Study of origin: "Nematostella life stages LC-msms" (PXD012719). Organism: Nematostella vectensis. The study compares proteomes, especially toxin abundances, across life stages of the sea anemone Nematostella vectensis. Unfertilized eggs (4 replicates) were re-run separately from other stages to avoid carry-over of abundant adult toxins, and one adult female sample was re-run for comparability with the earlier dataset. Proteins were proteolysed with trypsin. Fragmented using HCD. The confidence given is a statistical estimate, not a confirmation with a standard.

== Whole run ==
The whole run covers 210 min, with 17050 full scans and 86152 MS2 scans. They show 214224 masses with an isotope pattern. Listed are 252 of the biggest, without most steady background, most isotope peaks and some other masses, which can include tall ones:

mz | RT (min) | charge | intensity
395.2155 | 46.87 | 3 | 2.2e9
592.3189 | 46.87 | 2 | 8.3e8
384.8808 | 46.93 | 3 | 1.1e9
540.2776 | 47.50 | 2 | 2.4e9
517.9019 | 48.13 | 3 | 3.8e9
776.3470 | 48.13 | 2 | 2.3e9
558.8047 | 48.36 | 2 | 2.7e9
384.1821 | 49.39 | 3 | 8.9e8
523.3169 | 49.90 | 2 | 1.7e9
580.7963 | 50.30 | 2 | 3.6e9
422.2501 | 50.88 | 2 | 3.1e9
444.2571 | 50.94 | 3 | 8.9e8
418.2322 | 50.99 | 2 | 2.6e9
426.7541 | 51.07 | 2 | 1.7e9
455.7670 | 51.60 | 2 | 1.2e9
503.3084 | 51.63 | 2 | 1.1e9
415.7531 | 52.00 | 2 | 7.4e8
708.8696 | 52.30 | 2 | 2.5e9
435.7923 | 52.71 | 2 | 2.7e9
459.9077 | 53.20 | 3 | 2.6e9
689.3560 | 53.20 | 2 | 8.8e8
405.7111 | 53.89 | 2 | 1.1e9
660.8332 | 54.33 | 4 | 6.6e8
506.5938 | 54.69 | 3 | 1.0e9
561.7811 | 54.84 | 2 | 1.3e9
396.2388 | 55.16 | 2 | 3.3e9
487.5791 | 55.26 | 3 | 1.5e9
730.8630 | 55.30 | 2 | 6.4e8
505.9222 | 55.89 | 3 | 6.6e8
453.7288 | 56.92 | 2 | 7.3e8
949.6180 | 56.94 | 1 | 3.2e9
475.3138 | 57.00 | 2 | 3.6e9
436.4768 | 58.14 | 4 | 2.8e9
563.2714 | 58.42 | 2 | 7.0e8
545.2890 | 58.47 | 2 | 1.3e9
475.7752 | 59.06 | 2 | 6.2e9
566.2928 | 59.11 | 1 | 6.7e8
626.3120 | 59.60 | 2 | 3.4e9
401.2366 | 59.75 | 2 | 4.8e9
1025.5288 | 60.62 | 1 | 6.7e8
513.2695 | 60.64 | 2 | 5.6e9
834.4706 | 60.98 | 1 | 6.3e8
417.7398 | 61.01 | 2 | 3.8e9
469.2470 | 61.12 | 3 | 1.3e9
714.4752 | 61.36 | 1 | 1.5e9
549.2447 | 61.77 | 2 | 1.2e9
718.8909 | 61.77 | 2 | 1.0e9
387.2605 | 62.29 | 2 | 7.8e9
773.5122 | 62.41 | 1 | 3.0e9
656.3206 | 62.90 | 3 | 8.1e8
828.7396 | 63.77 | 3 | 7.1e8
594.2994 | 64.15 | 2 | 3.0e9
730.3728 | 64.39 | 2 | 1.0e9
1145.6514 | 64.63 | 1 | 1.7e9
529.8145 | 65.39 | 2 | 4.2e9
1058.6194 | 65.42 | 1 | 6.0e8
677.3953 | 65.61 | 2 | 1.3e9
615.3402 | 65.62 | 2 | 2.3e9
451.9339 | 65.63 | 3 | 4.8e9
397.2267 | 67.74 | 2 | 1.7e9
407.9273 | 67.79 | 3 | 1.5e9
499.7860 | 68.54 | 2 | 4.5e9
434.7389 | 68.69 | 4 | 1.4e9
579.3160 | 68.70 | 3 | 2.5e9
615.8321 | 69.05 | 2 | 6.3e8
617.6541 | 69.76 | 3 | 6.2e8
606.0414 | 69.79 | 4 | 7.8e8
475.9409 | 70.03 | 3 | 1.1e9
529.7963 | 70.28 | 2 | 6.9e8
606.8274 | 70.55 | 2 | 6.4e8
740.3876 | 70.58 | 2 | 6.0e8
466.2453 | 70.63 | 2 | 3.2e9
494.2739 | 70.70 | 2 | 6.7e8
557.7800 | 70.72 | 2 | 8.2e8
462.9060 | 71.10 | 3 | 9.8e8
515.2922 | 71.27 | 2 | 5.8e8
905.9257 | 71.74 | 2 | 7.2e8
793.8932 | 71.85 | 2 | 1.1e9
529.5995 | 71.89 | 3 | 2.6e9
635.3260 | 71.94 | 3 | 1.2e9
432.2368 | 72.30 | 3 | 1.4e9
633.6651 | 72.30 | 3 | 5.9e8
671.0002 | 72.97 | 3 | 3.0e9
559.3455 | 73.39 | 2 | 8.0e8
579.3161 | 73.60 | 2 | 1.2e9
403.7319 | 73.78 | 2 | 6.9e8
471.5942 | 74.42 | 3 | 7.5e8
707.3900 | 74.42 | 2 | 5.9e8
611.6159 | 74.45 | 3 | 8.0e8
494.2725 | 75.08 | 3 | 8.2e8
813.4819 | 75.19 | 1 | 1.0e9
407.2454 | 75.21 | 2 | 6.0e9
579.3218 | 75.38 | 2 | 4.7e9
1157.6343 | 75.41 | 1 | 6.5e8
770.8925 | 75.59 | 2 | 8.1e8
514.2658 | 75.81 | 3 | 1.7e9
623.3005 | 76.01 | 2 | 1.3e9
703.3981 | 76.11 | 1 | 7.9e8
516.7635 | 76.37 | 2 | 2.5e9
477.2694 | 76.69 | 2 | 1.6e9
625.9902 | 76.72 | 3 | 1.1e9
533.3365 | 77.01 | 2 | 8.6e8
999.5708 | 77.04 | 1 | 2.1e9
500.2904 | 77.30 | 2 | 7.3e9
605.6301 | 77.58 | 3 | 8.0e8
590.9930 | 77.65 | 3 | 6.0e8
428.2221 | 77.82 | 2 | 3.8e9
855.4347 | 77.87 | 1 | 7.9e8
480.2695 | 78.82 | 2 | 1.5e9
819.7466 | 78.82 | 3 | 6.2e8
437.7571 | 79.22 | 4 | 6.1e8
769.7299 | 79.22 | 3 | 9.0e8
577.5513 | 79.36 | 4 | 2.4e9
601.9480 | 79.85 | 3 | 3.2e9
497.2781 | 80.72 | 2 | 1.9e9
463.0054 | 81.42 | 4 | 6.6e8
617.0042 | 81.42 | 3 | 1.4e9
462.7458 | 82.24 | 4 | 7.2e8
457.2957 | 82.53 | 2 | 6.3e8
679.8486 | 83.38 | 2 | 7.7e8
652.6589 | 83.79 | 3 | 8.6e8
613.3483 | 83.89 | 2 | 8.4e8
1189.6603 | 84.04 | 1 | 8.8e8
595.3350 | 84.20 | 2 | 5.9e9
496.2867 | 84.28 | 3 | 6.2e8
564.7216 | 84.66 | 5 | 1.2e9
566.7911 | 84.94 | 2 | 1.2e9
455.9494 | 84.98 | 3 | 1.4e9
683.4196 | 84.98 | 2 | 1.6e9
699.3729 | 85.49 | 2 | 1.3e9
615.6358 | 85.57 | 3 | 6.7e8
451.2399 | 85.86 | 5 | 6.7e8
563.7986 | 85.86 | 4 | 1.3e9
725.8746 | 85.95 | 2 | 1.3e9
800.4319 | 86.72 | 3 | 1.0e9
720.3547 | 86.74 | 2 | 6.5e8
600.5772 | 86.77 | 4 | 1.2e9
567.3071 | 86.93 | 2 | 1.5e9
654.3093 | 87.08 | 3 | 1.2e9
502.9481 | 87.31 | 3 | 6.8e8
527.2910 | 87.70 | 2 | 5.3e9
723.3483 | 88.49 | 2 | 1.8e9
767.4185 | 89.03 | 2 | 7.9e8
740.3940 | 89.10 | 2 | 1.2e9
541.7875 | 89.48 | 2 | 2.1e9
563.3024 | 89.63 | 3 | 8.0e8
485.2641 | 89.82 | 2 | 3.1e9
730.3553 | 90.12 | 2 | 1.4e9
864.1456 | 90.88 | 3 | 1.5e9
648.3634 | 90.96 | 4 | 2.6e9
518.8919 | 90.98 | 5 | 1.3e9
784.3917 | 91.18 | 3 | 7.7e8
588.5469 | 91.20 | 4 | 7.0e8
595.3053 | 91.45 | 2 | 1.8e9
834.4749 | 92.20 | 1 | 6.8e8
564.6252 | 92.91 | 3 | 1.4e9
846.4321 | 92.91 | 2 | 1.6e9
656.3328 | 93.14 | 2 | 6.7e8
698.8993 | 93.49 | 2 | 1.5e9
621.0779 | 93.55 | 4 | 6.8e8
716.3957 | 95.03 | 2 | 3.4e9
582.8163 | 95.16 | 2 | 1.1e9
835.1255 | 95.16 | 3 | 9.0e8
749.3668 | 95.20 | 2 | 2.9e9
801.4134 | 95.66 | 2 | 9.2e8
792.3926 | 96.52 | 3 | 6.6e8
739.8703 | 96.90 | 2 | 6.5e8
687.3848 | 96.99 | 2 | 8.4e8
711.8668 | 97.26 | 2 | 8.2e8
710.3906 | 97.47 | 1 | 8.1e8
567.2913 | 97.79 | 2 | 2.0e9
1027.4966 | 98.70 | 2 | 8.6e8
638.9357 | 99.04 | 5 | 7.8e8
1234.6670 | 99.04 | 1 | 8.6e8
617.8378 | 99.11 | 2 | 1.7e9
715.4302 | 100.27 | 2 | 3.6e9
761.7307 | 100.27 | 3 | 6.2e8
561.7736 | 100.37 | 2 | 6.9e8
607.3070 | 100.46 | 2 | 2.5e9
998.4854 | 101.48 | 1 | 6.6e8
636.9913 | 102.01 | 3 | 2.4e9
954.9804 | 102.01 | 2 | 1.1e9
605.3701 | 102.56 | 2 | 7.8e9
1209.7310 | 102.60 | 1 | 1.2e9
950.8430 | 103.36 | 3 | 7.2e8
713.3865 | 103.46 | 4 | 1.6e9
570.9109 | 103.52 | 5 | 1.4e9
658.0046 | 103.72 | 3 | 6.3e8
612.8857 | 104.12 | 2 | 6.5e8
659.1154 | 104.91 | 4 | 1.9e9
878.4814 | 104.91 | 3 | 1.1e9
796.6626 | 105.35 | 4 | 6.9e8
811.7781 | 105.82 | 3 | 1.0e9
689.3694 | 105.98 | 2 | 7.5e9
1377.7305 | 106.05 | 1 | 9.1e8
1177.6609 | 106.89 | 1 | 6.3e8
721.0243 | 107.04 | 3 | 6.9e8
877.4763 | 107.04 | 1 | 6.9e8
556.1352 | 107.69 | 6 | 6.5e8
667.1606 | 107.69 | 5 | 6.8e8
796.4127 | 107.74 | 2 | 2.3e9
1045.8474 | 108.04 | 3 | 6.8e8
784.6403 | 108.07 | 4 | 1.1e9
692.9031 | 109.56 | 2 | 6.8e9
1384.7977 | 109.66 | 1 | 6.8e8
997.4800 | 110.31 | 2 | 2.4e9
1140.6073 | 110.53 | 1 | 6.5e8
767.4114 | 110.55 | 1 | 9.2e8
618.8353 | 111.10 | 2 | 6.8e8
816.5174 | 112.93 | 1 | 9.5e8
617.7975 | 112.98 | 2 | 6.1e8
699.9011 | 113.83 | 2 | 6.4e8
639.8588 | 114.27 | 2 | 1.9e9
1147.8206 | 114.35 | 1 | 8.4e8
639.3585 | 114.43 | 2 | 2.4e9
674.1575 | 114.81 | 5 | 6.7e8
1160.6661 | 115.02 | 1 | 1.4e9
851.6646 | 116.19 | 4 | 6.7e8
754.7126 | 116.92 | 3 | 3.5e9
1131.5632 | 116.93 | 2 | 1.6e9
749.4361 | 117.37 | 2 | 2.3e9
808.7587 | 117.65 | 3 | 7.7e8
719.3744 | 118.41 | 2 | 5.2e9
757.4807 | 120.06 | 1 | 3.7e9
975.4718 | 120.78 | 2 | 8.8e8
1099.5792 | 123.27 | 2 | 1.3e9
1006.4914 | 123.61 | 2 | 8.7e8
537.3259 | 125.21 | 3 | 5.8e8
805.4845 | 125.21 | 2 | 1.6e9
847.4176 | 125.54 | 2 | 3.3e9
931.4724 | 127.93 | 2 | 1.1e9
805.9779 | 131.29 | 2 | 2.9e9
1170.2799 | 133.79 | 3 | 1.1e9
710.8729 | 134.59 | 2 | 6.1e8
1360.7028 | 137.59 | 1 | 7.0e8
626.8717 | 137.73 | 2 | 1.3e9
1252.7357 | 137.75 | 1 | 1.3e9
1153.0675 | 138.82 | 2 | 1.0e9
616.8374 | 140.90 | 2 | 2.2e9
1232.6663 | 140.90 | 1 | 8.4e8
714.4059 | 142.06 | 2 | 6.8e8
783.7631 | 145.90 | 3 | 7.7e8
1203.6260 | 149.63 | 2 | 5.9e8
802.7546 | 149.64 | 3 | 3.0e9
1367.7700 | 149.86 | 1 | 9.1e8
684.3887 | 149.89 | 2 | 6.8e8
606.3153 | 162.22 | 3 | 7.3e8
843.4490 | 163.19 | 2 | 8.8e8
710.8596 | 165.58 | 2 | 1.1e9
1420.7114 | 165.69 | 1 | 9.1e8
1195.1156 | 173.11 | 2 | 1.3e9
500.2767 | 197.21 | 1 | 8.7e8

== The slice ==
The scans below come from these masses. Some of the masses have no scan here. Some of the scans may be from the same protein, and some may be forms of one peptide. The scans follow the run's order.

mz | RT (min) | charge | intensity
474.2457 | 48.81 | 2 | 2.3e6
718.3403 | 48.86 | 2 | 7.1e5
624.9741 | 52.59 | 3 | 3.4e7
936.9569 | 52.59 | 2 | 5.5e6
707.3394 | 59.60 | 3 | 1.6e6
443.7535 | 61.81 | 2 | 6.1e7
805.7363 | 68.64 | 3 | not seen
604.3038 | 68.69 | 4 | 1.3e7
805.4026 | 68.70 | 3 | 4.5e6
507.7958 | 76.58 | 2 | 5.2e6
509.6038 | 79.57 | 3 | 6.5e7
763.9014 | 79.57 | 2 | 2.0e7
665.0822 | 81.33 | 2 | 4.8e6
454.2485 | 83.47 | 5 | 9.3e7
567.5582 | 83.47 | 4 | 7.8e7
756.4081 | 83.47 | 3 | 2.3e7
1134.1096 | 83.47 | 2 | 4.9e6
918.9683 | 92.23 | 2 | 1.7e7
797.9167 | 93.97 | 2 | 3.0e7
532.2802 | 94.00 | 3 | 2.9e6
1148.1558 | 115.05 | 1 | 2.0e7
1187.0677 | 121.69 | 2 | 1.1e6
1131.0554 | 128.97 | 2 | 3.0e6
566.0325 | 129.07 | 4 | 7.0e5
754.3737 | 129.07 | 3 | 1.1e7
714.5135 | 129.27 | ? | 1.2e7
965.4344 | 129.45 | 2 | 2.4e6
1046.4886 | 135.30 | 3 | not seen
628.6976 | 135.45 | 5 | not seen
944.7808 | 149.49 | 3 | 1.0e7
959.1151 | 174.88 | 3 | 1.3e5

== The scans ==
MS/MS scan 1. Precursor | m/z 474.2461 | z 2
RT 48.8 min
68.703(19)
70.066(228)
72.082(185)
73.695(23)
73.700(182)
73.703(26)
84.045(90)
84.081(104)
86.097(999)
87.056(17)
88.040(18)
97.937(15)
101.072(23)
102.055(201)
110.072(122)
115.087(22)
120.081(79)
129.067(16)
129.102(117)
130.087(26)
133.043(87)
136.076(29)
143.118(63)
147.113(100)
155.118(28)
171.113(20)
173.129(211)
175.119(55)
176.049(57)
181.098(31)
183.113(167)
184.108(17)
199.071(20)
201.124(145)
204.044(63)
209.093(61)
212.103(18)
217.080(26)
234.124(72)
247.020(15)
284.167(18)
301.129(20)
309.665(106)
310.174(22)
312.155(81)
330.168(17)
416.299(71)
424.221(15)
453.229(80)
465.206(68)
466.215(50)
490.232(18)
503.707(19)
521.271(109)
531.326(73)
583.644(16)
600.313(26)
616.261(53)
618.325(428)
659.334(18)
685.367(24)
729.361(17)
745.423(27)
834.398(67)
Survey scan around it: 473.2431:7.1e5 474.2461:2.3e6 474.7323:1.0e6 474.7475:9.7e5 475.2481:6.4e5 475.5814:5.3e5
Peak annotations: imm(P) (70.066), imm(E-H2O) (84.045), imm(K-NH3) (84.081), imm(L/I) (86.097), imm(N) (87.056), imm(E) (102.055), y1-H2O (129.102), y1-NH3 (130.087), imm(Y) (136.076), y1 (147.113), a2 (173.129), b2-H2O (183.113), int. PN-CO (184.108), int. SE-H2O (199.071), b2 (201.124), int. PN (212.103), int. SE (217.080), y5²⁺ (309.665), y2 (310.174), b3-H2O (312.155), b3 (330.168), y3 (424.221), y4 (521.271), y5 (618.325), y6-H2O (729.361), y7 (834.398)
Hits:
- LSEPPNYK (confident, 99%)

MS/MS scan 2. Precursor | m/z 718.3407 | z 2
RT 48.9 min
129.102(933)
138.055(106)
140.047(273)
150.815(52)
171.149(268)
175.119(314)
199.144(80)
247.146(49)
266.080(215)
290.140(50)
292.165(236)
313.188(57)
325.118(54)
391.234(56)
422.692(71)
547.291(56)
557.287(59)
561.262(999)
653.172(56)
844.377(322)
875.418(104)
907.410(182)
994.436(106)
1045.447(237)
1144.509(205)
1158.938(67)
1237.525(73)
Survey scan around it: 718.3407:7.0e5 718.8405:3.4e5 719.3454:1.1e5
Peak annotations: y1 (175.119), b2 (292.165), b3 (391.234), y8²⁺ (422.692), y5 (561.262), y8 (844.377), b8 (875.418), y10 (1045.447), y11 (1144.509)
Hits:
- YKVSNPADPSSDR (probable, 90%)

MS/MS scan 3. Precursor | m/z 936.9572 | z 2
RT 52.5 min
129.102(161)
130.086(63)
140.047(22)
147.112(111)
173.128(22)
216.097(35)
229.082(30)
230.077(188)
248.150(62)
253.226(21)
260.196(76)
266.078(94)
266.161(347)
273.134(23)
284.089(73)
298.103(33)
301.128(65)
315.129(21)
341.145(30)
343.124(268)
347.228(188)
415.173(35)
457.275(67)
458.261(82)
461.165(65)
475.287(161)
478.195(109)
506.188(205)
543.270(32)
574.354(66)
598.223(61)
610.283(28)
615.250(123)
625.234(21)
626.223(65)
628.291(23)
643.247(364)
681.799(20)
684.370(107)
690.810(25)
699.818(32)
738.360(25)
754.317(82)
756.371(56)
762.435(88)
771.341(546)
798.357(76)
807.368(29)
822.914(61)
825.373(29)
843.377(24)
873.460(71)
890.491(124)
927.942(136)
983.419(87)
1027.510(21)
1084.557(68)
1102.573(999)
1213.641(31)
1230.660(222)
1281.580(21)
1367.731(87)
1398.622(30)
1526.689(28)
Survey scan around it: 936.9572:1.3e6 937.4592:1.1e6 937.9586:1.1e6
Peak annotations: y1-H2O (129.102), y1-NH3 (130.086), y1 (147.112), int. QS (216.097), b2 (229.082), int. DN (230.077), y2 (260.196), int. HK (266.161), int. YH-CO (273.134), int. YH (301.128), a3 (315.129), int. PDQ (341.145), b3 (343.124), y3 (347.228), int. NYH (415.173), y4-H2O (457.275), y4-NH3 (458.261), y4 (475.287), a4 (478.195), b4 (506.188), int. NYHK (543.270), y5 (574.354), a5 (615.250), b5-H2O (625.234), b5-NH3 (626.223), int. PDQSTV (628.291), b5 (643.247), y12²⁺ (684.370), b12-H2O²⁺ (690.810), b12²⁺ (699.818), b6-NH3 (754.317), y7 (762.435), b6 (771.341), b14-H2O²⁺ (798.357), b14²⁺ (807.368), y14²⁺ (822.914), y8-NH3 (873.460), y8 (890.491), precursor-H2O²⁺ (927.942), b8 (983.419), y10-H2O (1084.557), y10 (1102.573), y11-NH3 (1213.641), y11 (1230.660), y12 (1367.731), b12 (1398.622), b13 (1526.689)
Hits:
- (ac)-ADNYHKPDQSTVQSLK (confident, 99%)

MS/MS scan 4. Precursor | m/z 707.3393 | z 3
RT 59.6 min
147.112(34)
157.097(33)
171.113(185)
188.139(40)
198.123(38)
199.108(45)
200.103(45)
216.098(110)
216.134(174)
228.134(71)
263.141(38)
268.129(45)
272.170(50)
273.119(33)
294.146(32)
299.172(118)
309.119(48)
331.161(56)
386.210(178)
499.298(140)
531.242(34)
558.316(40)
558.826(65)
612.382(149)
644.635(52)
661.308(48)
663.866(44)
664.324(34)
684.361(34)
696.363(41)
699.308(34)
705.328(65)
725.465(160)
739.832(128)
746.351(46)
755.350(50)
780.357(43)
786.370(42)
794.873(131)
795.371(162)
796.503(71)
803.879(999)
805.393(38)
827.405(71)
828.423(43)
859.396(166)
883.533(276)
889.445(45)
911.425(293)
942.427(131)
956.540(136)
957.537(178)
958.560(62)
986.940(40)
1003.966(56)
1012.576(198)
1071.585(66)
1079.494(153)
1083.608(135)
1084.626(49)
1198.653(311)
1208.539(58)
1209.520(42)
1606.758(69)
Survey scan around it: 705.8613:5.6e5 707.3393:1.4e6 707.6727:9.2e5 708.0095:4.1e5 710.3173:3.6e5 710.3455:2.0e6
Peak annotations: y1 (147.112), b2 (171.113), int. PT (199.108), int. QS (216.098), int. GQS (273.119), b3 (299.172), b4 (386.210), y8-H2O²⁺ (531.242), y10²⁺ (661.308), y5 (696.363), y12-H2O²⁺ (746.351), y12²⁺ (755.350), y13-H2O²⁺ (794.873), y13-NH3²⁺ (795.371), y13²⁺ (803.879), y6 (827.405), y14-NH3²⁺ (859.396), y15²⁺ (911.425), y7 (942.427), y17²⁺ (1003.966), y8 (1079.494), y9 (1208.539), y13 (1606.758)
Hits:
- LGQSQPTSLEHDMETYRK (confident, 99%)
Looks chimeric with: SKDAESALLINPR, charge 2, m/z 707.39; its peaks: b2 (216.134), y2 (272.170), b3 (331.161), y4 (499.298), y5 (612.382), y6 (725.465), y7 (796.503), y8 (883.533), y9 (1012.576), y10 (1083.608)

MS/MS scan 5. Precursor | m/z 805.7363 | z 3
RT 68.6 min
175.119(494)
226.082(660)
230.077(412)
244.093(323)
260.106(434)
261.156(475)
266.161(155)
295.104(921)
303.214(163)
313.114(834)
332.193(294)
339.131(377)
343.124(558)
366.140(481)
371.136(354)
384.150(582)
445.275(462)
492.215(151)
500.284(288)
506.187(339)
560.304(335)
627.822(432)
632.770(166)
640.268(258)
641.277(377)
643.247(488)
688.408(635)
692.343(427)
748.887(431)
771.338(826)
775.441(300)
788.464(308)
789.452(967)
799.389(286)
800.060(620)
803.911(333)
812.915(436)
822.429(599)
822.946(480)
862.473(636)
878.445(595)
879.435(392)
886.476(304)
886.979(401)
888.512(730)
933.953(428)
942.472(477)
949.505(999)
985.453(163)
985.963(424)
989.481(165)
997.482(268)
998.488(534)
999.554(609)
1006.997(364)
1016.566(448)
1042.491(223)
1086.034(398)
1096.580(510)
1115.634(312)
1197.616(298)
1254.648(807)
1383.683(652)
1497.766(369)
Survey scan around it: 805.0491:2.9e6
Peak annotations: b2 (230.077), y2 (261.156), y3 (332.193), y4 (445.275), y9-NH3²⁺ (500.284), y5 (560.304), y6 (688.408), precursor-NH3³⁺ (800.060), y15²⁺ (822.429), y16²⁺ (886.476), y16²⁺ M+1 (886.979), y8 (888.512), b17²⁺ (985.963), y9-NH3 (999.554), y9 (1016.566), b18²⁺ (1042.491), y10 (1115.634)
Hits:
- (carb)-ADNYHKPDQSTVQSLKDIANK (likely, 65%)

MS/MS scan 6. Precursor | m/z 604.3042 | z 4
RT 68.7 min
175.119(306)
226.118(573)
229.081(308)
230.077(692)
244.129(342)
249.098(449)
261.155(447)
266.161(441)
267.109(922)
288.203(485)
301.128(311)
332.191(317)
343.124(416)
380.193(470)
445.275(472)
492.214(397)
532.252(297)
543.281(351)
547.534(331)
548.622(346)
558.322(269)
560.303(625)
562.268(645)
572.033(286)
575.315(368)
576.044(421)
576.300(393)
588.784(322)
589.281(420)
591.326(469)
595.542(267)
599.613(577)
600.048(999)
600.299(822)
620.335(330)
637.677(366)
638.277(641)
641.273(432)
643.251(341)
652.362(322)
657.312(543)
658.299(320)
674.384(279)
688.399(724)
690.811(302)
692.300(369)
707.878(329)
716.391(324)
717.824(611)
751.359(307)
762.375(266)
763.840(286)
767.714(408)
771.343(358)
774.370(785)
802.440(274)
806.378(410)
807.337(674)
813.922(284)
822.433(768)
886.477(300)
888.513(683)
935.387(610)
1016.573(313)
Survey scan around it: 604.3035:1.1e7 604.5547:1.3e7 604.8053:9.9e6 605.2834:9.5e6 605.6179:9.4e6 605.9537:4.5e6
Against scan 3, the neutral mass is about 541.29 Da heavier. Recurring here: scan 3's b2, b3, b5 and b6. Shifted by that mass: that scan's y1 to 688.399 (y6 here), y3 to 888.513 (y8 here), y4 to 1016.573 (y9 here).
Peak annotations: b2 (229.081), int. DN (230.077), y2-NH3 (244.129), y2 (261.155), int. HK (266.161), int. YH (301.128), y3 (332.191), b3 (343.124), y4 (445.275), b8²⁺ (492.214), y5-NH3 (543.281), y15³⁺ (548.622), y10²⁺ (558.322), y5 (560.303), y20⁴⁺ (576.044), y20⁴⁺ M+1 (576.300), y16³⁺ (591.326), precursor-NH3⁴⁺ (600.048), precursor-NH3⁴⁺ M+1 (600.299), b11-H2O²⁺ (641.273), b5 (643.251), y12²⁺ (652.362), b17³⁺ (657.312), y6 (688.399), b12-H2O²⁺ (690.811), y13-NH3²⁺ (707.878), y13²⁺ (716.391), b13²⁺ (763.840), y20³⁺ (767.714), b6 (771.343), y15-NH3²⁺ (813.922), y15²⁺ (822.433), y16²⁺ (886.477), y8 (888.513), y9 (1016.573)
Hits:
- (ac)-ADNYHKPDQSTVQSLKDIANK (confident, 99%)

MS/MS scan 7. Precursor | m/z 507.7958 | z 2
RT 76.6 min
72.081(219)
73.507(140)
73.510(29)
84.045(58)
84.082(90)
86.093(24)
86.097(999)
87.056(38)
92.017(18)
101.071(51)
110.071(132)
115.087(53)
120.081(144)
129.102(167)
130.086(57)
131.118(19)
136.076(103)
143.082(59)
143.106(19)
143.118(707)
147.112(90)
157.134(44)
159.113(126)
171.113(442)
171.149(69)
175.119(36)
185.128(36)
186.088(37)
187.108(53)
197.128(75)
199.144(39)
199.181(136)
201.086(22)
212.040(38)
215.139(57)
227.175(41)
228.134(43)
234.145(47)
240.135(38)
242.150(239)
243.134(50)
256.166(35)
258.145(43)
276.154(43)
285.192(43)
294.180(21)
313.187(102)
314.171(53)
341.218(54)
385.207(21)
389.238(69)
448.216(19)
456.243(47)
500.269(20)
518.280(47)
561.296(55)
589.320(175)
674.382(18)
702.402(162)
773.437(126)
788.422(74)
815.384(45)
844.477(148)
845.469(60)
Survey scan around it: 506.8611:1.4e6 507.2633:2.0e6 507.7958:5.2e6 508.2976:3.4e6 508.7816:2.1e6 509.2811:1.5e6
Peak annotations: imm(E-H2O) (84.045), imm(K-NH3) (84.082), imm(L/I) (86.097), int. AA-CO (115.087), y1-H2O (129.102), y1-NH3 (130.086), int. AA (143.082), a2 (143.118), y1 (147.112), int. LA-CO (157.134), b2 (171.113), int. LA (185.128), int. AE (201.086), int. EI-CO (215.139), b3 (242.150), int. EI (243.134), int. LAA (256.166), y2-H2O (258.145), y2 (276.154), a4 (285.192), b4 (313.187), int. IAE (314.171), int. AIAE (385.207), y3 (389.238), y4-H2O (500.269), y4 (518.280), y5 (589.320), y6 (702.402), y7 (773.437), y8 (844.477)
Hits:
- GLAAIAEIEK (confident, 99%)

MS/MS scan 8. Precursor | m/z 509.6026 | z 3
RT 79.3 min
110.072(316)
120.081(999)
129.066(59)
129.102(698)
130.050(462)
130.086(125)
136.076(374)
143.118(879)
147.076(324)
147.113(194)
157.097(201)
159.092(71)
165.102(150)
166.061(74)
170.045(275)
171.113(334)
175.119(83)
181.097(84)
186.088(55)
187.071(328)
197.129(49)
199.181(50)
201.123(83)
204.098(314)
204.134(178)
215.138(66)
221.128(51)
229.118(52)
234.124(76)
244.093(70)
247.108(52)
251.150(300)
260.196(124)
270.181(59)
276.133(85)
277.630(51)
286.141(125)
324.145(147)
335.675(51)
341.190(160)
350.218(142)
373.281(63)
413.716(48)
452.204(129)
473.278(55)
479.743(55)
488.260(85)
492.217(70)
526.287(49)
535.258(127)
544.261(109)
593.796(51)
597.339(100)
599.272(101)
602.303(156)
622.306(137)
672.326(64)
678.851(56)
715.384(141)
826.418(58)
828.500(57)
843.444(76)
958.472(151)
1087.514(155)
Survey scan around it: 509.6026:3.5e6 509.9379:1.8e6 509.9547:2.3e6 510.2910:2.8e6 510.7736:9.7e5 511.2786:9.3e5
Peak annotations: imm(H) (110.072), imm(F) (120.081), y1-H2O (129.102), y1-NH3 (130.086), a2 (143.118), y1 (147.113), int. GV (157.097), b2 (171.113), int. VE-CO (201.123), y2 (204.134), int. VE (229.118), int. DQ (244.093), int. IGV (270.181), int. GVE (286.141), y3 (341.190), y7-NH3²⁺ (413.716), y8²⁺ (479.743), y4 (488.260), y9-H2O²⁺ (535.258), y9²⁺ (544.261), y10²⁺ (593.796), y5 (602.303), y11²⁺ (622.306), y12²⁺ (678.851), y6 (715.384), y7-NH3 (826.418), y7 (843.444), y8 (958.472), y9 (1087.514)
Hits:
- GIIGVEDQLNFHGK (confident, 99%)

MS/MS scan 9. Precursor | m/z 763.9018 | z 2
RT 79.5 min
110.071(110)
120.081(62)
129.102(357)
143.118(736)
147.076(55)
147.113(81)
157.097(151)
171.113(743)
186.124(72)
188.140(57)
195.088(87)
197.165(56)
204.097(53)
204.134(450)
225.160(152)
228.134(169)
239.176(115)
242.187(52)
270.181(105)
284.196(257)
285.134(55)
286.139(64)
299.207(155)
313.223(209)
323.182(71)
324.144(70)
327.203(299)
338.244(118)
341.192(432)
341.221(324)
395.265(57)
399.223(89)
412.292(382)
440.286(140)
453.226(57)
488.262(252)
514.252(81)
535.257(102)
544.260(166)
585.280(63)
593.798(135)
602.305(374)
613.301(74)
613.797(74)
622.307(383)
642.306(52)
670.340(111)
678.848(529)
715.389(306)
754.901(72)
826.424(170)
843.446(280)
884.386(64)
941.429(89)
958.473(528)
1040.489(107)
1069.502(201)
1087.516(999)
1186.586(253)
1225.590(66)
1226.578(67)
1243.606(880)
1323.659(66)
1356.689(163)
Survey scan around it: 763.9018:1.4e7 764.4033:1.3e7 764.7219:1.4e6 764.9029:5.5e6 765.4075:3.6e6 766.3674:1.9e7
The same neutral mass as scan 8, at another charge and at about the same time. Shared peaks include that scan's y6, y7, y8, y9, y9²⁺, y10²⁺, y11²⁺ and y12²⁺.
Peak annotations: imm(H) (110.071), imm(F) (120.081), y1-H2O (129.102), a2 (143.118), y1 (147.113), int. GV (157.097), b2 (171.113), y2-H2O (186.124), int. HG (195.088), y2 (204.134), int. LN (228.134), int. IGV (270.181), b3 (284.196), int. FH (285.134), int. GVE (286.139), a4 (313.223), y3-H2O (323.182), y3 (341.192), b4 (341.221), int. IGVE (399.223), a5 (412.292), b5 (440.286), y4 (488.262), y9-H2O²⁺ (535.257), y9²⁺ (544.260), y5-NH3 (585.280), y10²⁺ (593.798), y5 (602.305), y11-H2O²⁺ (613.301), y11-NH3²⁺ (613.797), y11²⁺ (622.307), y12-NH3²⁺ (670.340), y12²⁺ (678.848), y6 (715.389), precursor-H2O²⁺ (754.901), y7-NH3 (826.424), y7 (843.446), y8 (958.473), y9-H2O (1069.502), y9 (1087.516), y10 (1186.586), y11-H2O (1225.590), y11-NH3 (1226.578), y11 (1243.606), b12 (1323.659), y12 (1356.689)
Hits:
- GIIGVEDQLNFHGK (confident, 99%)

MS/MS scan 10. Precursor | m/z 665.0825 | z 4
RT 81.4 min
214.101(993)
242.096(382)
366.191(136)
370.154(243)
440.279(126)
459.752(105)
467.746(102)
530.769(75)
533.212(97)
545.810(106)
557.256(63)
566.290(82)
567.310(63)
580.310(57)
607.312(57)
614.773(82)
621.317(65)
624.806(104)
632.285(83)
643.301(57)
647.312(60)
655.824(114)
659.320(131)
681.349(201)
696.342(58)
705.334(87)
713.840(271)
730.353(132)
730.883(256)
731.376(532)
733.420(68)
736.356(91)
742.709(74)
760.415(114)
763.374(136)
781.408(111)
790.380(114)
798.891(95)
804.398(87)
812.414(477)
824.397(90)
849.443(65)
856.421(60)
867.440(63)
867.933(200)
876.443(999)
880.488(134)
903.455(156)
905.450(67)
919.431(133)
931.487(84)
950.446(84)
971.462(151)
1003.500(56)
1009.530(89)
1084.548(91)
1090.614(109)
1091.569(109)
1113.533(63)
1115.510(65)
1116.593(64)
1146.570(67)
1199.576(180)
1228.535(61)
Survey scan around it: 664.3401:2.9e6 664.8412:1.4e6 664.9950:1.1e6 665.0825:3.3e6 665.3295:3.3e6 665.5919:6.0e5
Peak annotations: b9²⁺ (530.769), y9²⁺ (557.256), b10²⁺ (566.290), b11-NH3²⁺ (607.312), y10²⁺ (614.773), y5 (705.334), y12²⁺ (713.840), b7 (760.415), y13²⁺ (763.374), y14-NH3²⁺ (790.380), y14²⁺ (798.891), y6 (804.398), y7 (919.431), y10 (1228.535)
Hits:
- KRAEAFGWNAVVVDGHDVEQIC(cam)R at M+1 (probable, 90%)

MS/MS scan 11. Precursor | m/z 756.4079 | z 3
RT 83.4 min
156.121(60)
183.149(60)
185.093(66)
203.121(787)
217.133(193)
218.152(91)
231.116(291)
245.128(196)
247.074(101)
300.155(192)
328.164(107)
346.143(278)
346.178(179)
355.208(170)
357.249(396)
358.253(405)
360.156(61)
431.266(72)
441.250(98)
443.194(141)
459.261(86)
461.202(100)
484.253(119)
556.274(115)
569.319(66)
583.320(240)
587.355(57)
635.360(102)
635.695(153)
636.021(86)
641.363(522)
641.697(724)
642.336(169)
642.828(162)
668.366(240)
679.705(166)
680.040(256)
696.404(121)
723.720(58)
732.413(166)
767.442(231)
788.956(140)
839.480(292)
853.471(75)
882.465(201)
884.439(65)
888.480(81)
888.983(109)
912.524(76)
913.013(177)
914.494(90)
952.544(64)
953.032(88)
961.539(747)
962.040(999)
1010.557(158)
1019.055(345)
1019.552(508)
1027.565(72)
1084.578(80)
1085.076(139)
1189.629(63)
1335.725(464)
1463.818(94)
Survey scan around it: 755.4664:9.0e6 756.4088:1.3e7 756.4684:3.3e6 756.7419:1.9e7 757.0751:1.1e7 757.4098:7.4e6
Peak annotations: a2 (203.121), int. PF-CO (217.133), y2 (218.152), b2 (231.116), int. PF (245.128), int. MD (247.074), int. DAI (300.155), int. PFT-H2O (328.164), b3 (346.143), int. PFT (346.178), y3 (355.208), int. DPF (360.156), b4 (443.194), int. PFTI (459.261), int. DPFT (461.202), y4 (484.253), y5 (583.320), int. PFTIK (587.355), y17³⁺ (641.363), y17³⁺ M+1 (641.697), y12²⁺ (668.366), y18³⁺ (679.705), y18³⁺ M+1 (680.040), y6 (696.404), y13²⁺ (732.413), y7 (767.442), y14²⁺ (788.956), y15²⁺ (839.480), y8 (882.465), y16²⁺ (913.013), y17-NH3²⁺ (953.032), y17²⁺ (961.539), y17²⁺ M+1 (962.040), y9 (1010.557), y18²⁺ (1019.055), y18²⁺ M+1 (1019.552), y19²⁺ (1084.578), y19²⁺ M+1 (1085.076), y12 (1335.725), y13 (1463.818)
Hits:
- VMDPFTIKPLDKDAIVEHAK (confident, 99%)

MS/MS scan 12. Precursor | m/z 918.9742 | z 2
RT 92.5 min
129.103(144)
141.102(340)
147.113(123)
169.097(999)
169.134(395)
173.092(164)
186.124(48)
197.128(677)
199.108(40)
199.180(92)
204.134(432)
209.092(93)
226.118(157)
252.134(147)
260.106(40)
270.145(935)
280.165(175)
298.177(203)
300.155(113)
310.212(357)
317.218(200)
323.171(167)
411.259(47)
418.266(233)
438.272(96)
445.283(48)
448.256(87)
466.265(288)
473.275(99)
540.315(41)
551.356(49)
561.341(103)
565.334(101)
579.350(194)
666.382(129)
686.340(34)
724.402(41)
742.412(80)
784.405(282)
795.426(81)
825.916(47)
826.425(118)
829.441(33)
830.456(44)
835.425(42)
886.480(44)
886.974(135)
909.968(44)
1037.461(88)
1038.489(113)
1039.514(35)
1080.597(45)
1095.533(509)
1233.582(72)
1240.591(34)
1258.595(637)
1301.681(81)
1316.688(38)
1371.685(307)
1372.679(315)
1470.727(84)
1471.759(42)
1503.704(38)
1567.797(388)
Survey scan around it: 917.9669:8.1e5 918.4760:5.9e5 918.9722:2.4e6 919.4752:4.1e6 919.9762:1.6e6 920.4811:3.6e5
Peak annotations: y1-H2O (129.103), a2 (141.102), y1 (147.113), b2 (169.097), int. PV-CO (169.134), int. AT (173.092), y2-H2O (186.124), int. PV (197.128), int. TP (199.108), y2 (204.134), b3-H2O (252.134), b3 (270.145), int. TPV-H2O (280.165), int. TPV (298.177), int. PVI (310.212), y3 (317.218), int. TPVI (411.259), y4 (418.266), a5 (438.272), b5-H2O (448.256), b5 (466.265), int. PVIY (473.275), a6 (551.356), b6-H2O (561.341), y5 (565.334), b6 (579.350), y6 (666.382), y12²⁺ (686.340), b7-H2O (724.402), b7 (742.412), y14²⁺ (784.405), y7 (795.426), y15-H2O²⁺ (825.916), precursor-H2O²⁺ (909.968), y10 (1095.533), y11-H2O (1240.591), y11 (1258.595), y12 (1371.685), y12 M+1 (1372.679), b14-NH3 (1503.704), y14 (1567.797)
Hits:
- PATPVIYGNEETFTIGK (confident, 99%)

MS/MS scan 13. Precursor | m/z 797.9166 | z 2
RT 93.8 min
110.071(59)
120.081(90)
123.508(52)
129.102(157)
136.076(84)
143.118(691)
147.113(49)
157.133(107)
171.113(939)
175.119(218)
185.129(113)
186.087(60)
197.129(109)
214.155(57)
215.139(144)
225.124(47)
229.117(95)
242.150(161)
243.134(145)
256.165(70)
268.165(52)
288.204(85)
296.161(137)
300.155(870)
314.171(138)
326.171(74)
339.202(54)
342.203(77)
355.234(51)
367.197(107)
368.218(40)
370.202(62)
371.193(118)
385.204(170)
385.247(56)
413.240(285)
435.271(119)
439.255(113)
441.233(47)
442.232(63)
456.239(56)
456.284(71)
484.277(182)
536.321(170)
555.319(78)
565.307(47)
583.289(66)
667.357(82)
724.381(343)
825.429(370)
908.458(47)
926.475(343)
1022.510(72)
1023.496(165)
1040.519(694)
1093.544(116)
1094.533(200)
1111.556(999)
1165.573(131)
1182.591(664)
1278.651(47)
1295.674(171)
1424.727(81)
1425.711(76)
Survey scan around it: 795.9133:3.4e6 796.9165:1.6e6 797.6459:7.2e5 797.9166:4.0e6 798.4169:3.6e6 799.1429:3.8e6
Peak annotations: imm(F) (120.081), a2 (143.118), int. LA-CO (157.133), b2 (171.113), y1 (175.119), int. LA (185.129), int. AN (186.087), int. EL-CO (215.139), int. EL-H2O (225.124), int. VE (229.117), int. EL (243.134), int. LAA (256.165), y2 (288.204), int. ELA-H2O (296.161), b3 (300.155), int. ELA (314.171), int. VEL (342.203), a4 (385.247), b4 (413.240), y3 (435.271), a5 (456.284), b5 (484.277), y4 (536.321), b6 (555.319), y11-NH3²⁺ (583.289), y5 (667.357), y6 (724.381), y7 (825.429), y8-H2O (908.458), y8 (926.475), y9-H2O (1022.510), y9-NH3 (1023.496), y9 (1040.519), y10-H2O (1093.544), y10-NH3 (1094.533), y10 (1111.556), y11-NH3 (1165.573), y11 (1182.591), y12-NH3 (1278.651), y12 (1295.674), y13 (1424.727)
Hits:
- AVELAANTTGMTFIR (confident, 99%)

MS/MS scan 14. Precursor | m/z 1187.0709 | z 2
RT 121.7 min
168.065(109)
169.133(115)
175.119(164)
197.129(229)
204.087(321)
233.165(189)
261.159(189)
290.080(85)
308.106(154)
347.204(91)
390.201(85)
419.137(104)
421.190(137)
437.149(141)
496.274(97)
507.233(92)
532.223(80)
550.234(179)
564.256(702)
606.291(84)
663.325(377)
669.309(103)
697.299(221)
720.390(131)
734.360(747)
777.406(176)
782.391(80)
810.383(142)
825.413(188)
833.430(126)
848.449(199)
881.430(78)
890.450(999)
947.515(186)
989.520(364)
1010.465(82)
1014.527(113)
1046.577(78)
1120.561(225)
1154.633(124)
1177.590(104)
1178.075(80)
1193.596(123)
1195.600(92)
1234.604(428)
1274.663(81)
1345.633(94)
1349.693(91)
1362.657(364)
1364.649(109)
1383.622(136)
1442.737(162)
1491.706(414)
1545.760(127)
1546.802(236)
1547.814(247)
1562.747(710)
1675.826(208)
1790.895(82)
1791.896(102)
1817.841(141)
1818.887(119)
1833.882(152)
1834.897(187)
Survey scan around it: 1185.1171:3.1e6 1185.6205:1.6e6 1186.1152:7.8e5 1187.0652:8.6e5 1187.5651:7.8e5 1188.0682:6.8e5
Peak annotations: y1 (175.119), a2 (233.165), b2 (261.159), int. EC(cam) (290.080), int. C(cam)F (308.106), y3 (347.204), b3 (390.201), int. EC(cam)F-H2O (419.137), int. C(cam)FI (421.190), int. EC(cam)F (437.149), y4 (507.233), b4-H2O (532.223), b4 (550.234), y5 (564.256), y6 (663.325), a5 (669.309), b5 (697.299), y7 (734.360), a6 (782.391), b6 (810.383), y8 (833.430), b7 (881.430), y9 (890.450), y10 (989.520), b8 (1010.465), y11 (1120.561), y12 (1234.604), y13-NH3 (1345.633), y13 (1362.657), y14 (1491.706), y15 (1562.747), y16 (1675.826)
Hits:
- FIEC(cam)FIAEQNMVGVAVGC(cam)ATR at M+1 (confident, 99%)

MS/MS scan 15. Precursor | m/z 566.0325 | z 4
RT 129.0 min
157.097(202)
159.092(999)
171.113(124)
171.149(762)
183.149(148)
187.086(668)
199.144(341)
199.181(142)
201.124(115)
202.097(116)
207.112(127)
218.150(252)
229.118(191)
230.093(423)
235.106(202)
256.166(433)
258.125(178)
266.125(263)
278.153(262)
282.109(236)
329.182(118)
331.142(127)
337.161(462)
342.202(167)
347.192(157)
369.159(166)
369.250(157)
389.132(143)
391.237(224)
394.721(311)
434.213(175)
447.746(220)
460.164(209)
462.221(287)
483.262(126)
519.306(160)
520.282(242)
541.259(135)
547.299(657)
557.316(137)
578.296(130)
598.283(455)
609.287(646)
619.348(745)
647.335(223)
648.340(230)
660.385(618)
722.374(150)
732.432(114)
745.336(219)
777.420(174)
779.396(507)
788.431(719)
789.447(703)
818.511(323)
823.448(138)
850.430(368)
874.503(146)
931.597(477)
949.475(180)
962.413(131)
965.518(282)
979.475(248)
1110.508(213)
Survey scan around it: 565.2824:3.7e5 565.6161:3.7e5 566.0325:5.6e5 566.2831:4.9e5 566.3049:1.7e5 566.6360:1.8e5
Peak annotations: imm(W) (159.092), y2-NH3 (201.124), y2 (218.150), b3 (266.125), y3-H2O (329.182), b4 (337.161), y3 (347.192), b5 (434.213), b9²⁺ (447.746), y4 (462.221), b10²⁺ (483.262), a6 (519.306), b6 (547.299), y5 (609.287), b7 (660.385), y6 (722.374), y7 (779.396), b8 (823.448), y8 (850.430), b10 (965.518), y9 (979.475), y10 (1110.508)
Hits:
- GHAAPILYAAWMEAGLFDEAK (confident, 99%)
Looks chimeric with: DPSIQGFC(cam)GIVEIMK, charge 3, m/z 565.28; its peaks: y2 (278.153), y3 (391.237), y4 (520.282), b5 (541.259), b6 (598.283), y5 (619.348), y6 (732.432)

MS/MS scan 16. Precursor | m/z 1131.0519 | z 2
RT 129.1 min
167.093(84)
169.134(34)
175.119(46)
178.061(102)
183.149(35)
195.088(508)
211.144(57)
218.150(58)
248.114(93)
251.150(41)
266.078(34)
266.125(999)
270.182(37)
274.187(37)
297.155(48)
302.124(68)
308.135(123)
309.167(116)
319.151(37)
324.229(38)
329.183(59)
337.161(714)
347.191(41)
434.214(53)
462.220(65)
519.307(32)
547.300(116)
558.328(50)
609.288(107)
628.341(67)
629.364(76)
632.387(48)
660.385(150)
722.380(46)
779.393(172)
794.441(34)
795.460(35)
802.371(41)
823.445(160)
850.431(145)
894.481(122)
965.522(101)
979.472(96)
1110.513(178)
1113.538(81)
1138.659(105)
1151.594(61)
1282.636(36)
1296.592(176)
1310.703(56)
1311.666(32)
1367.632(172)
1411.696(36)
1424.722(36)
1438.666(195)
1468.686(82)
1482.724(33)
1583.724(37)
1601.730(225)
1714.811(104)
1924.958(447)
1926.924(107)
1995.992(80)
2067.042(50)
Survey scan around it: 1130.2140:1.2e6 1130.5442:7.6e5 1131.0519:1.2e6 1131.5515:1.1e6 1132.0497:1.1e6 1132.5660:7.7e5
Same neutral mass as scan 15, at another charge and at about the same time. The peaks in common include scan 15's y3, y4, y5, y6, y7, y8, y9 and y10.
Peak annotations: a2 (167.093), int. PI-CO (183.149), b2 (195.088), int. PI (211.144), y2 (218.150), b3-H2O (248.114), b3 (266.125), a4 (309.167), b4-H2O (319.151), int. PIL (324.229), y3-H2O (329.183), b4 (337.161), y3 (347.191), b5 (434.214), y4 (462.220), a6 (519.307), b6 (547.300), int. PILYA (558.328), y5 (609.288), int. PILYAA (629.364), a7 (632.387), b7 (660.385), y6 (722.380), y7 (779.393), b8 (823.445), y8 (850.431), b9 (894.481), b10 (965.522), y9 (979.472), y10 (1110.513), b11 (1151.594), b12 (1282.636), y11 (1296.592), y12 (1367.632), b13 (1411.696), y13 (1438.666), b14 (1482.724), y14-H2O (1583.724), y14 (1601.730), y15 (1714.811), y17 (1924.958), y18 (1995.992), y19 (2067.042)
Hits:
- GHAAPILYAAWMEAGLFDEAK (confident, 99%)

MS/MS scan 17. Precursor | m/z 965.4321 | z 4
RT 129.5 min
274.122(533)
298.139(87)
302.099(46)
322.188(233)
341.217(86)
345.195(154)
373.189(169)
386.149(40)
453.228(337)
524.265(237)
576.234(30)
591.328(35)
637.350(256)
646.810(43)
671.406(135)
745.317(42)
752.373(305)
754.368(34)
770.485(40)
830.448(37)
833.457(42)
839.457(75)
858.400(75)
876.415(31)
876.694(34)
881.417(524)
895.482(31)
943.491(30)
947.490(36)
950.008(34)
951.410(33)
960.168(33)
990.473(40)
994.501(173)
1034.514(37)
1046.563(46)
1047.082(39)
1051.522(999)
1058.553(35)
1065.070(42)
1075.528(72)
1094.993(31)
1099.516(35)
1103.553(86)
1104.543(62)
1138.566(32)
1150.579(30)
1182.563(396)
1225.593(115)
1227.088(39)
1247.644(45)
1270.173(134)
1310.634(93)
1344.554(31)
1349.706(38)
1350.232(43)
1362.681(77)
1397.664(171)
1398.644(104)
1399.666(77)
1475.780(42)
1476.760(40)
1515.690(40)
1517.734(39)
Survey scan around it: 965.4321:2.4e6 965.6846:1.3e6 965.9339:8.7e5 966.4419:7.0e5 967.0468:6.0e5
Peak annotations: b3 (274.122), int. GED (302.099), y2 (322.188), int. INI (341.217), a4 (345.195), b4 (373.189), y3 (453.228), y4 (524.265), y5 (637.350), y11-H2O²⁺ (646.810), b8-H2O (745.317), y6 (752.373), b9-H2O (858.400), b9 (876.415), y7 (881.417), b19-NH3²⁺ (951.410), y8 (994.501), y9 (1051.522), b11 (1103.553), y10 (1182.563), y11 (1310.634), y12 (1397.664), b15 (1515.690)
Hits:
- MAAVSDSTINIMGSHVGC(cam)SIGEDGASQMGLEDLAMFR at M+1 (likely, 65%)
- MAAVSDSTIN(deam)IMGSHVGC(cam)SIGEDGASQMGLEDLAMFR (unlikely, 15%)
- MAAVSDSTINIMGSHVGC(cam)SIGEDGASQ(deam)MGLEDLAMFR (unlikely, 10%)
The 1 Da shift has two readings: isotope or deamidation.

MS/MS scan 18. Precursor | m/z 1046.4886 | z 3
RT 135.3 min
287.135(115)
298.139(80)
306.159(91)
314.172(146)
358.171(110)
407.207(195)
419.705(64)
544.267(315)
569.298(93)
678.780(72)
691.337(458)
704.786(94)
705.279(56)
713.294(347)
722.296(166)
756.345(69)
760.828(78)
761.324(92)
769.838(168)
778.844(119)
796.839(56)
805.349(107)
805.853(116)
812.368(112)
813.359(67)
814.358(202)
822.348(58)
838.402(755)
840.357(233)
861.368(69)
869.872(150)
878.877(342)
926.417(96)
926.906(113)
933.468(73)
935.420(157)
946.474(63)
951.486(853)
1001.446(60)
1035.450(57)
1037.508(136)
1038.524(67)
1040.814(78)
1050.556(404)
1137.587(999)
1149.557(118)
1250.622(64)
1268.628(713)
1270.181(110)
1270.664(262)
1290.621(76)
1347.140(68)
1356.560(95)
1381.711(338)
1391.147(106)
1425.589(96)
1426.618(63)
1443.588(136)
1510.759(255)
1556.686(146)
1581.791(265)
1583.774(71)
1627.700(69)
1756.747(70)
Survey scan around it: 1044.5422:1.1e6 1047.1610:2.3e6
Peak annotations: b3 (287.135), y2 (306.159), int. IAE (314.172), b4 (358.171), y3 (407.207), y6²⁺ (419.705), y4 (544.267), y9²⁺ (569.298), b14²⁺ (678.780), y5 (691.337), b15-H2O²⁺ (713.294), b15²⁺ (722.296), b16-H2O²⁺ (769.838), b16²⁺ (778.844), b17-H2O²⁺ (805.349), b17-NH3²⁺ (805.853), a9 (812.368), b17²⁺ (814.358), b9-H2O (822.348), y6 (838.402), b9 (840.357), b18-H2O²⁺ (869.872), b18²⁺ (878.877), b19-H2O²⁺ (926.417), b19-NH3²⁺ (926.906), y7-H2O (933.468), b19²⁺ (935.420), y7 (951.486), b21-H2O²⁺ (1035.450), precursor-NH3³⁺ (1040.814), y8 (1050.556), y9 (1137.587), y20²⁺ (1149.557), y10-H2O (1250.622), y10 (1268.628), y24²⁺ (1347.140), b14 (1356.560), y11 (1381.711), b15-H2O (1425.589), b15 (1443.588), y12 (1510.759), b16 (1556.686), y13 (1581.791), b17 (1627.700), b18 (1756.747)
Hits:
- ATNASNSGHPTSC(cam)ASIAELMSVLFFHTMR (confident, 99%)

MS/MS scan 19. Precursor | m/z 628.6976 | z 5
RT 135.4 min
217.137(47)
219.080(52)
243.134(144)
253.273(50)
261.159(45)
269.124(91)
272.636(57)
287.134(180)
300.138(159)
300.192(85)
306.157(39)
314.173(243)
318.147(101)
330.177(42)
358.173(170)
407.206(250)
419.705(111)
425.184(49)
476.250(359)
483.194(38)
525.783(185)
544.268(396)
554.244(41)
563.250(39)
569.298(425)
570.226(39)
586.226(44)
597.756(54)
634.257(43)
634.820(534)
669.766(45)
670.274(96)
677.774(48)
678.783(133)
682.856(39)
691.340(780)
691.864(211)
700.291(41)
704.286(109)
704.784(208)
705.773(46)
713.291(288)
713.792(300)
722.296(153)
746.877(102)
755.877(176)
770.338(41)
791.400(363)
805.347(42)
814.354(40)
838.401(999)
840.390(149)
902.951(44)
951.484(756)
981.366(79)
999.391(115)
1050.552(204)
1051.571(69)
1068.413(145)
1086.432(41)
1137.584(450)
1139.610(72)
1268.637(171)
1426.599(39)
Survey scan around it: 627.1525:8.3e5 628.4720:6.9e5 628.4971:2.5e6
Peak annotations: int. MS (219.080), int. EL (243.134), int. LF (261.159), b3-H2O (269.124), y4²⁺ (272.636), b3 (287.134), int. MSV-H2O (300.138), int. SVL (300.192), y2 (306.157), int. IAE (314.173), int. MSV (318.147), a4 (330.177), b4 (358.173), y3 (407.206), y6²⁺ (419.705), y7²⁺ (476.250), y8²⁺ (525.783), y4 (544.268), b12-H2O²⁺ (554.244), b12²⁺ (563.250), y9²⁺ (569.298), b13-H2O²⁺ (634.257), y10²⁺ (634.820), b14-NH3²⁺ (670.274), b14²⁺ (678.783), y11-NH3²⁺ (682.856), y5 (691.340), b15-H2O²⁺ (713.291), b15-NH3²⁺ (713.792), b15²⁺ (722.296), y12-H2O²⁺ (746.877), y12²⁺ (755.877), b16-NH3²⁺ (770.338), y13²⁺ (791.400), b17-H2O²⁺ (805.347), b17²⁺ (814.354), y6 (838.401), y7 (951.484), y8 (1050.552), y9 (1137.584), y10 (1268.637)
Hits:
- ATNASNSGHPTSC(cam)ASIAELMSVLFFHTMR at M+2 (confident, 99%)

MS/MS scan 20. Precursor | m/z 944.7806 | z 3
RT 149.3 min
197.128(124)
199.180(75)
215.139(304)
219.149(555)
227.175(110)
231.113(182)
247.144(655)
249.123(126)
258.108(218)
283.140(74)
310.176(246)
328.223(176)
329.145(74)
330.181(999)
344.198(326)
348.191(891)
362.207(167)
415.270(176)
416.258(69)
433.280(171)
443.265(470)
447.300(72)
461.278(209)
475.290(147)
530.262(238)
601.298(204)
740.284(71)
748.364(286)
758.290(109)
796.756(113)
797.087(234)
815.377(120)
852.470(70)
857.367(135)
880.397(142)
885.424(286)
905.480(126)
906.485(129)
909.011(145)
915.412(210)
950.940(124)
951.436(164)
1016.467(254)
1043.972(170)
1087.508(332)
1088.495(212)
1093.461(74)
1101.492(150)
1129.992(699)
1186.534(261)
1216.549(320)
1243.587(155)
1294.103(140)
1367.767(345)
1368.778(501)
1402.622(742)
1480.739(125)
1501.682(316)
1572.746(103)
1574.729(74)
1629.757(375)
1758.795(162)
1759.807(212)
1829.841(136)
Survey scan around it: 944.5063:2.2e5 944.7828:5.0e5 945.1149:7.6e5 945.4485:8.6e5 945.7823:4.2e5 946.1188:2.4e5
Peak annotations: int. TL-H2O (197.128), int. LL-CO (199.180), int. TL (215.139), a2 (219.149), int. LL (227.175), int. FT-H2O (231.113), b2 (247.144), int. FT (249.123), int. GEA (258.108), y2 (310.176), int. TLL (328.223), int. GEAA (329.145), b3-H2O (330.181), int. FTL-H2O (344.198), b3 (348.191), int. FTL (362.207), a4 (433.280), b4-H2O (443.265), b4 (461.278), int. FTLL (475.290), y4 (530.262), y5 (601.298), y6 (748.364), y14²⁺ (815.377), y7 (885.424), y16²⁺ (915.412), y17²⁺ (950.940), y17²⁺ M+1 (951.436), y8 (1016.467), y19²⁺ (1043.972), y9 (1087.508), y20²⁺ (1101.492), y21²⁺ (1129.992), y22²⁺ (1186.534), y10 (1216.549), y11 (1402.622), y12 (1501.682), y13 (1572.746), y14 (1629.757), y15 (1758.795), y15 M+1 (1759.807), y16 (1829.841)
Hits:
- VFTLLGDGEAAEGAVWEAMHFAGYYK (confident, 99%)

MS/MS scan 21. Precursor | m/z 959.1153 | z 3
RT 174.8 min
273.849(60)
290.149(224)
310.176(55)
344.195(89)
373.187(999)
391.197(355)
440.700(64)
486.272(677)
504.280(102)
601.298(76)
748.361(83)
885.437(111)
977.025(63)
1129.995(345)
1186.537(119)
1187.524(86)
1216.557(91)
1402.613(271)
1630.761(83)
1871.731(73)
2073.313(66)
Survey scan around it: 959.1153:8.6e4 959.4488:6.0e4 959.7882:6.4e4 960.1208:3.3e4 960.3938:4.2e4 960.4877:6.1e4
Peak annotations: b2 (290.149), y2 (310.176), b3-H2O (373.187), b3 (391.197), b4-H2O (486.272), b4 (504.280), y5 (601.298), y6 (748.361), y21²⁺ (1129.995), y22²⁺ (1186.537), y10 (1216.557), y11 (1402.613)
Hits:
- (carb)-VFTLLGDGEAAEGAVWEAMHFAGYYK (possible, 40%)

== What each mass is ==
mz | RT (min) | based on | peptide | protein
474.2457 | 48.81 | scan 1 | LSEPPNYK | transketolase (A7RT86)
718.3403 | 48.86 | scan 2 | YKVSNPADPSSDR | transketolase (A7RT86)
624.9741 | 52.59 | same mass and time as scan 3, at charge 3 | (ac)-ADNYHKPDQSTVQSLK | transketolase (A7RT86)
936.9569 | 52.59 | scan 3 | (ac)-ADNYHKPDQSTVQSLK | transketolase (A7RT86)
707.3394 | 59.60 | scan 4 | LGQSQPTSLEHDMETYRK | transketolase (A7RT86)
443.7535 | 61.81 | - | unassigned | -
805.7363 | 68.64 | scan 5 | (carb)-ADNYHKPDQSTVQSLKDIANK (uncertain) | transketolase (A7RT86), if the peptide is right
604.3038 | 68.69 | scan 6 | (ac)-ADNYHKPDQSTVQSLKDIANK | transketolase (A7RT86)
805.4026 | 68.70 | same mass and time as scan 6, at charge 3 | (ac)-ADNYHKPDQSTVQSLKDIANK | transketolase (A7RT86)
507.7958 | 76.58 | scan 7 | GLAAIAEIEK | transketolase (A7RT86)
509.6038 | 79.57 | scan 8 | GIIGVEDQLNFHGK | transketolase (A7RT86)
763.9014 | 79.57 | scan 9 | GIIGVEDQLNFHGK | transketolase (A7RT86)
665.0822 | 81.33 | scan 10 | KRAEAFGWNAVVVDGHDVEQIC(cam)R at M+1 | transketolase (A7RT86)
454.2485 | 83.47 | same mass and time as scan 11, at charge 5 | VMDPFTIKPLDKDAIVEHAK | transketolase (A7RT86)
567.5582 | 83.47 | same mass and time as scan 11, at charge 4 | VMDPFTIKPLDKDAIVEHAK | transketolase (A7RT86)
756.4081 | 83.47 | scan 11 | VMDPFTIKPLDKDAIVEHAK | transketolase (A7RT86)
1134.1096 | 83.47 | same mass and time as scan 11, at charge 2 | VMDPFTIKPLDKDAIVEHAK | transketolase (A7RT86)
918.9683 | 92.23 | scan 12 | PATPVIYGNEETFTIGK | transketolase (A7RT86)
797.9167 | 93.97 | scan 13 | AVELAANTTGMTFIR | transketolase (A7RT86)
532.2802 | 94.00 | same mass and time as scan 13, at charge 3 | AVELAANTTGMTFIR | transketolase (A7RT86)
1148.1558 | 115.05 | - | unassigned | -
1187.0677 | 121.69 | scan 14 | FIEC(cam)FIAEQNMVGVAVGC(cam)ATR at M+1 | transketolase (A7RT86)
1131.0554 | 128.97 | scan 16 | GHAAPILYAAWMEAGLFDEAK | transketolase (A7RT86)
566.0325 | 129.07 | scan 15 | GHAAPILYAAWMEAGLFDEAK | transketolase (A7RT86)
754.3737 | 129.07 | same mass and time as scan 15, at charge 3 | GHAAPILYAAWMEAGLFDEAK | transketolase (A7RT86)
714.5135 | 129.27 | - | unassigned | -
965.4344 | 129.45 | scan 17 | MAAVSDSTINIMGSHVGC(cam)SIGEDGASQMGLEDLAMFR at M+1 (uncertain) | transketolase (A7RT86)
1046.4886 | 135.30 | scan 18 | ATNASNSGHPTSC(cam)ASIAELMSVLFFHTMR | transketolase (A7RT86)
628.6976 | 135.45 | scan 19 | ATNASNSGHPTSC(cam)ASIAELMSVLFFHTMR at M+2 | transketolase (A7RT86)
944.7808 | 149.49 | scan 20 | VFTLLGDGEAAEGAVWEAMHFAGYYK | transketolase (A7RT86)
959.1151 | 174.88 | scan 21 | (carb)-VFTLLGDGEAAEGAVWEAMHFAGYYK (only a guess) | transketolase (A7RT86), if the peptide is right

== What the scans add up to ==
- Scans 1, 2, 3, 4, 6, 7, 8, 9, 10, 11, 12, 13, 14, 15, 16, 17, 18, 19 and 20: 16 peptides of transketolase (NEMVEDRAFT_v1g162417, A7RT86). These scans cover residues 2-22, 30-71, 77-97, 150-175, 188-227, 251-264, 270-279, 307-314, 363-383, 406-442, 461-475, 479-495 and 535-554 of its 624 residues. Scans 5 and 21 may belong here too.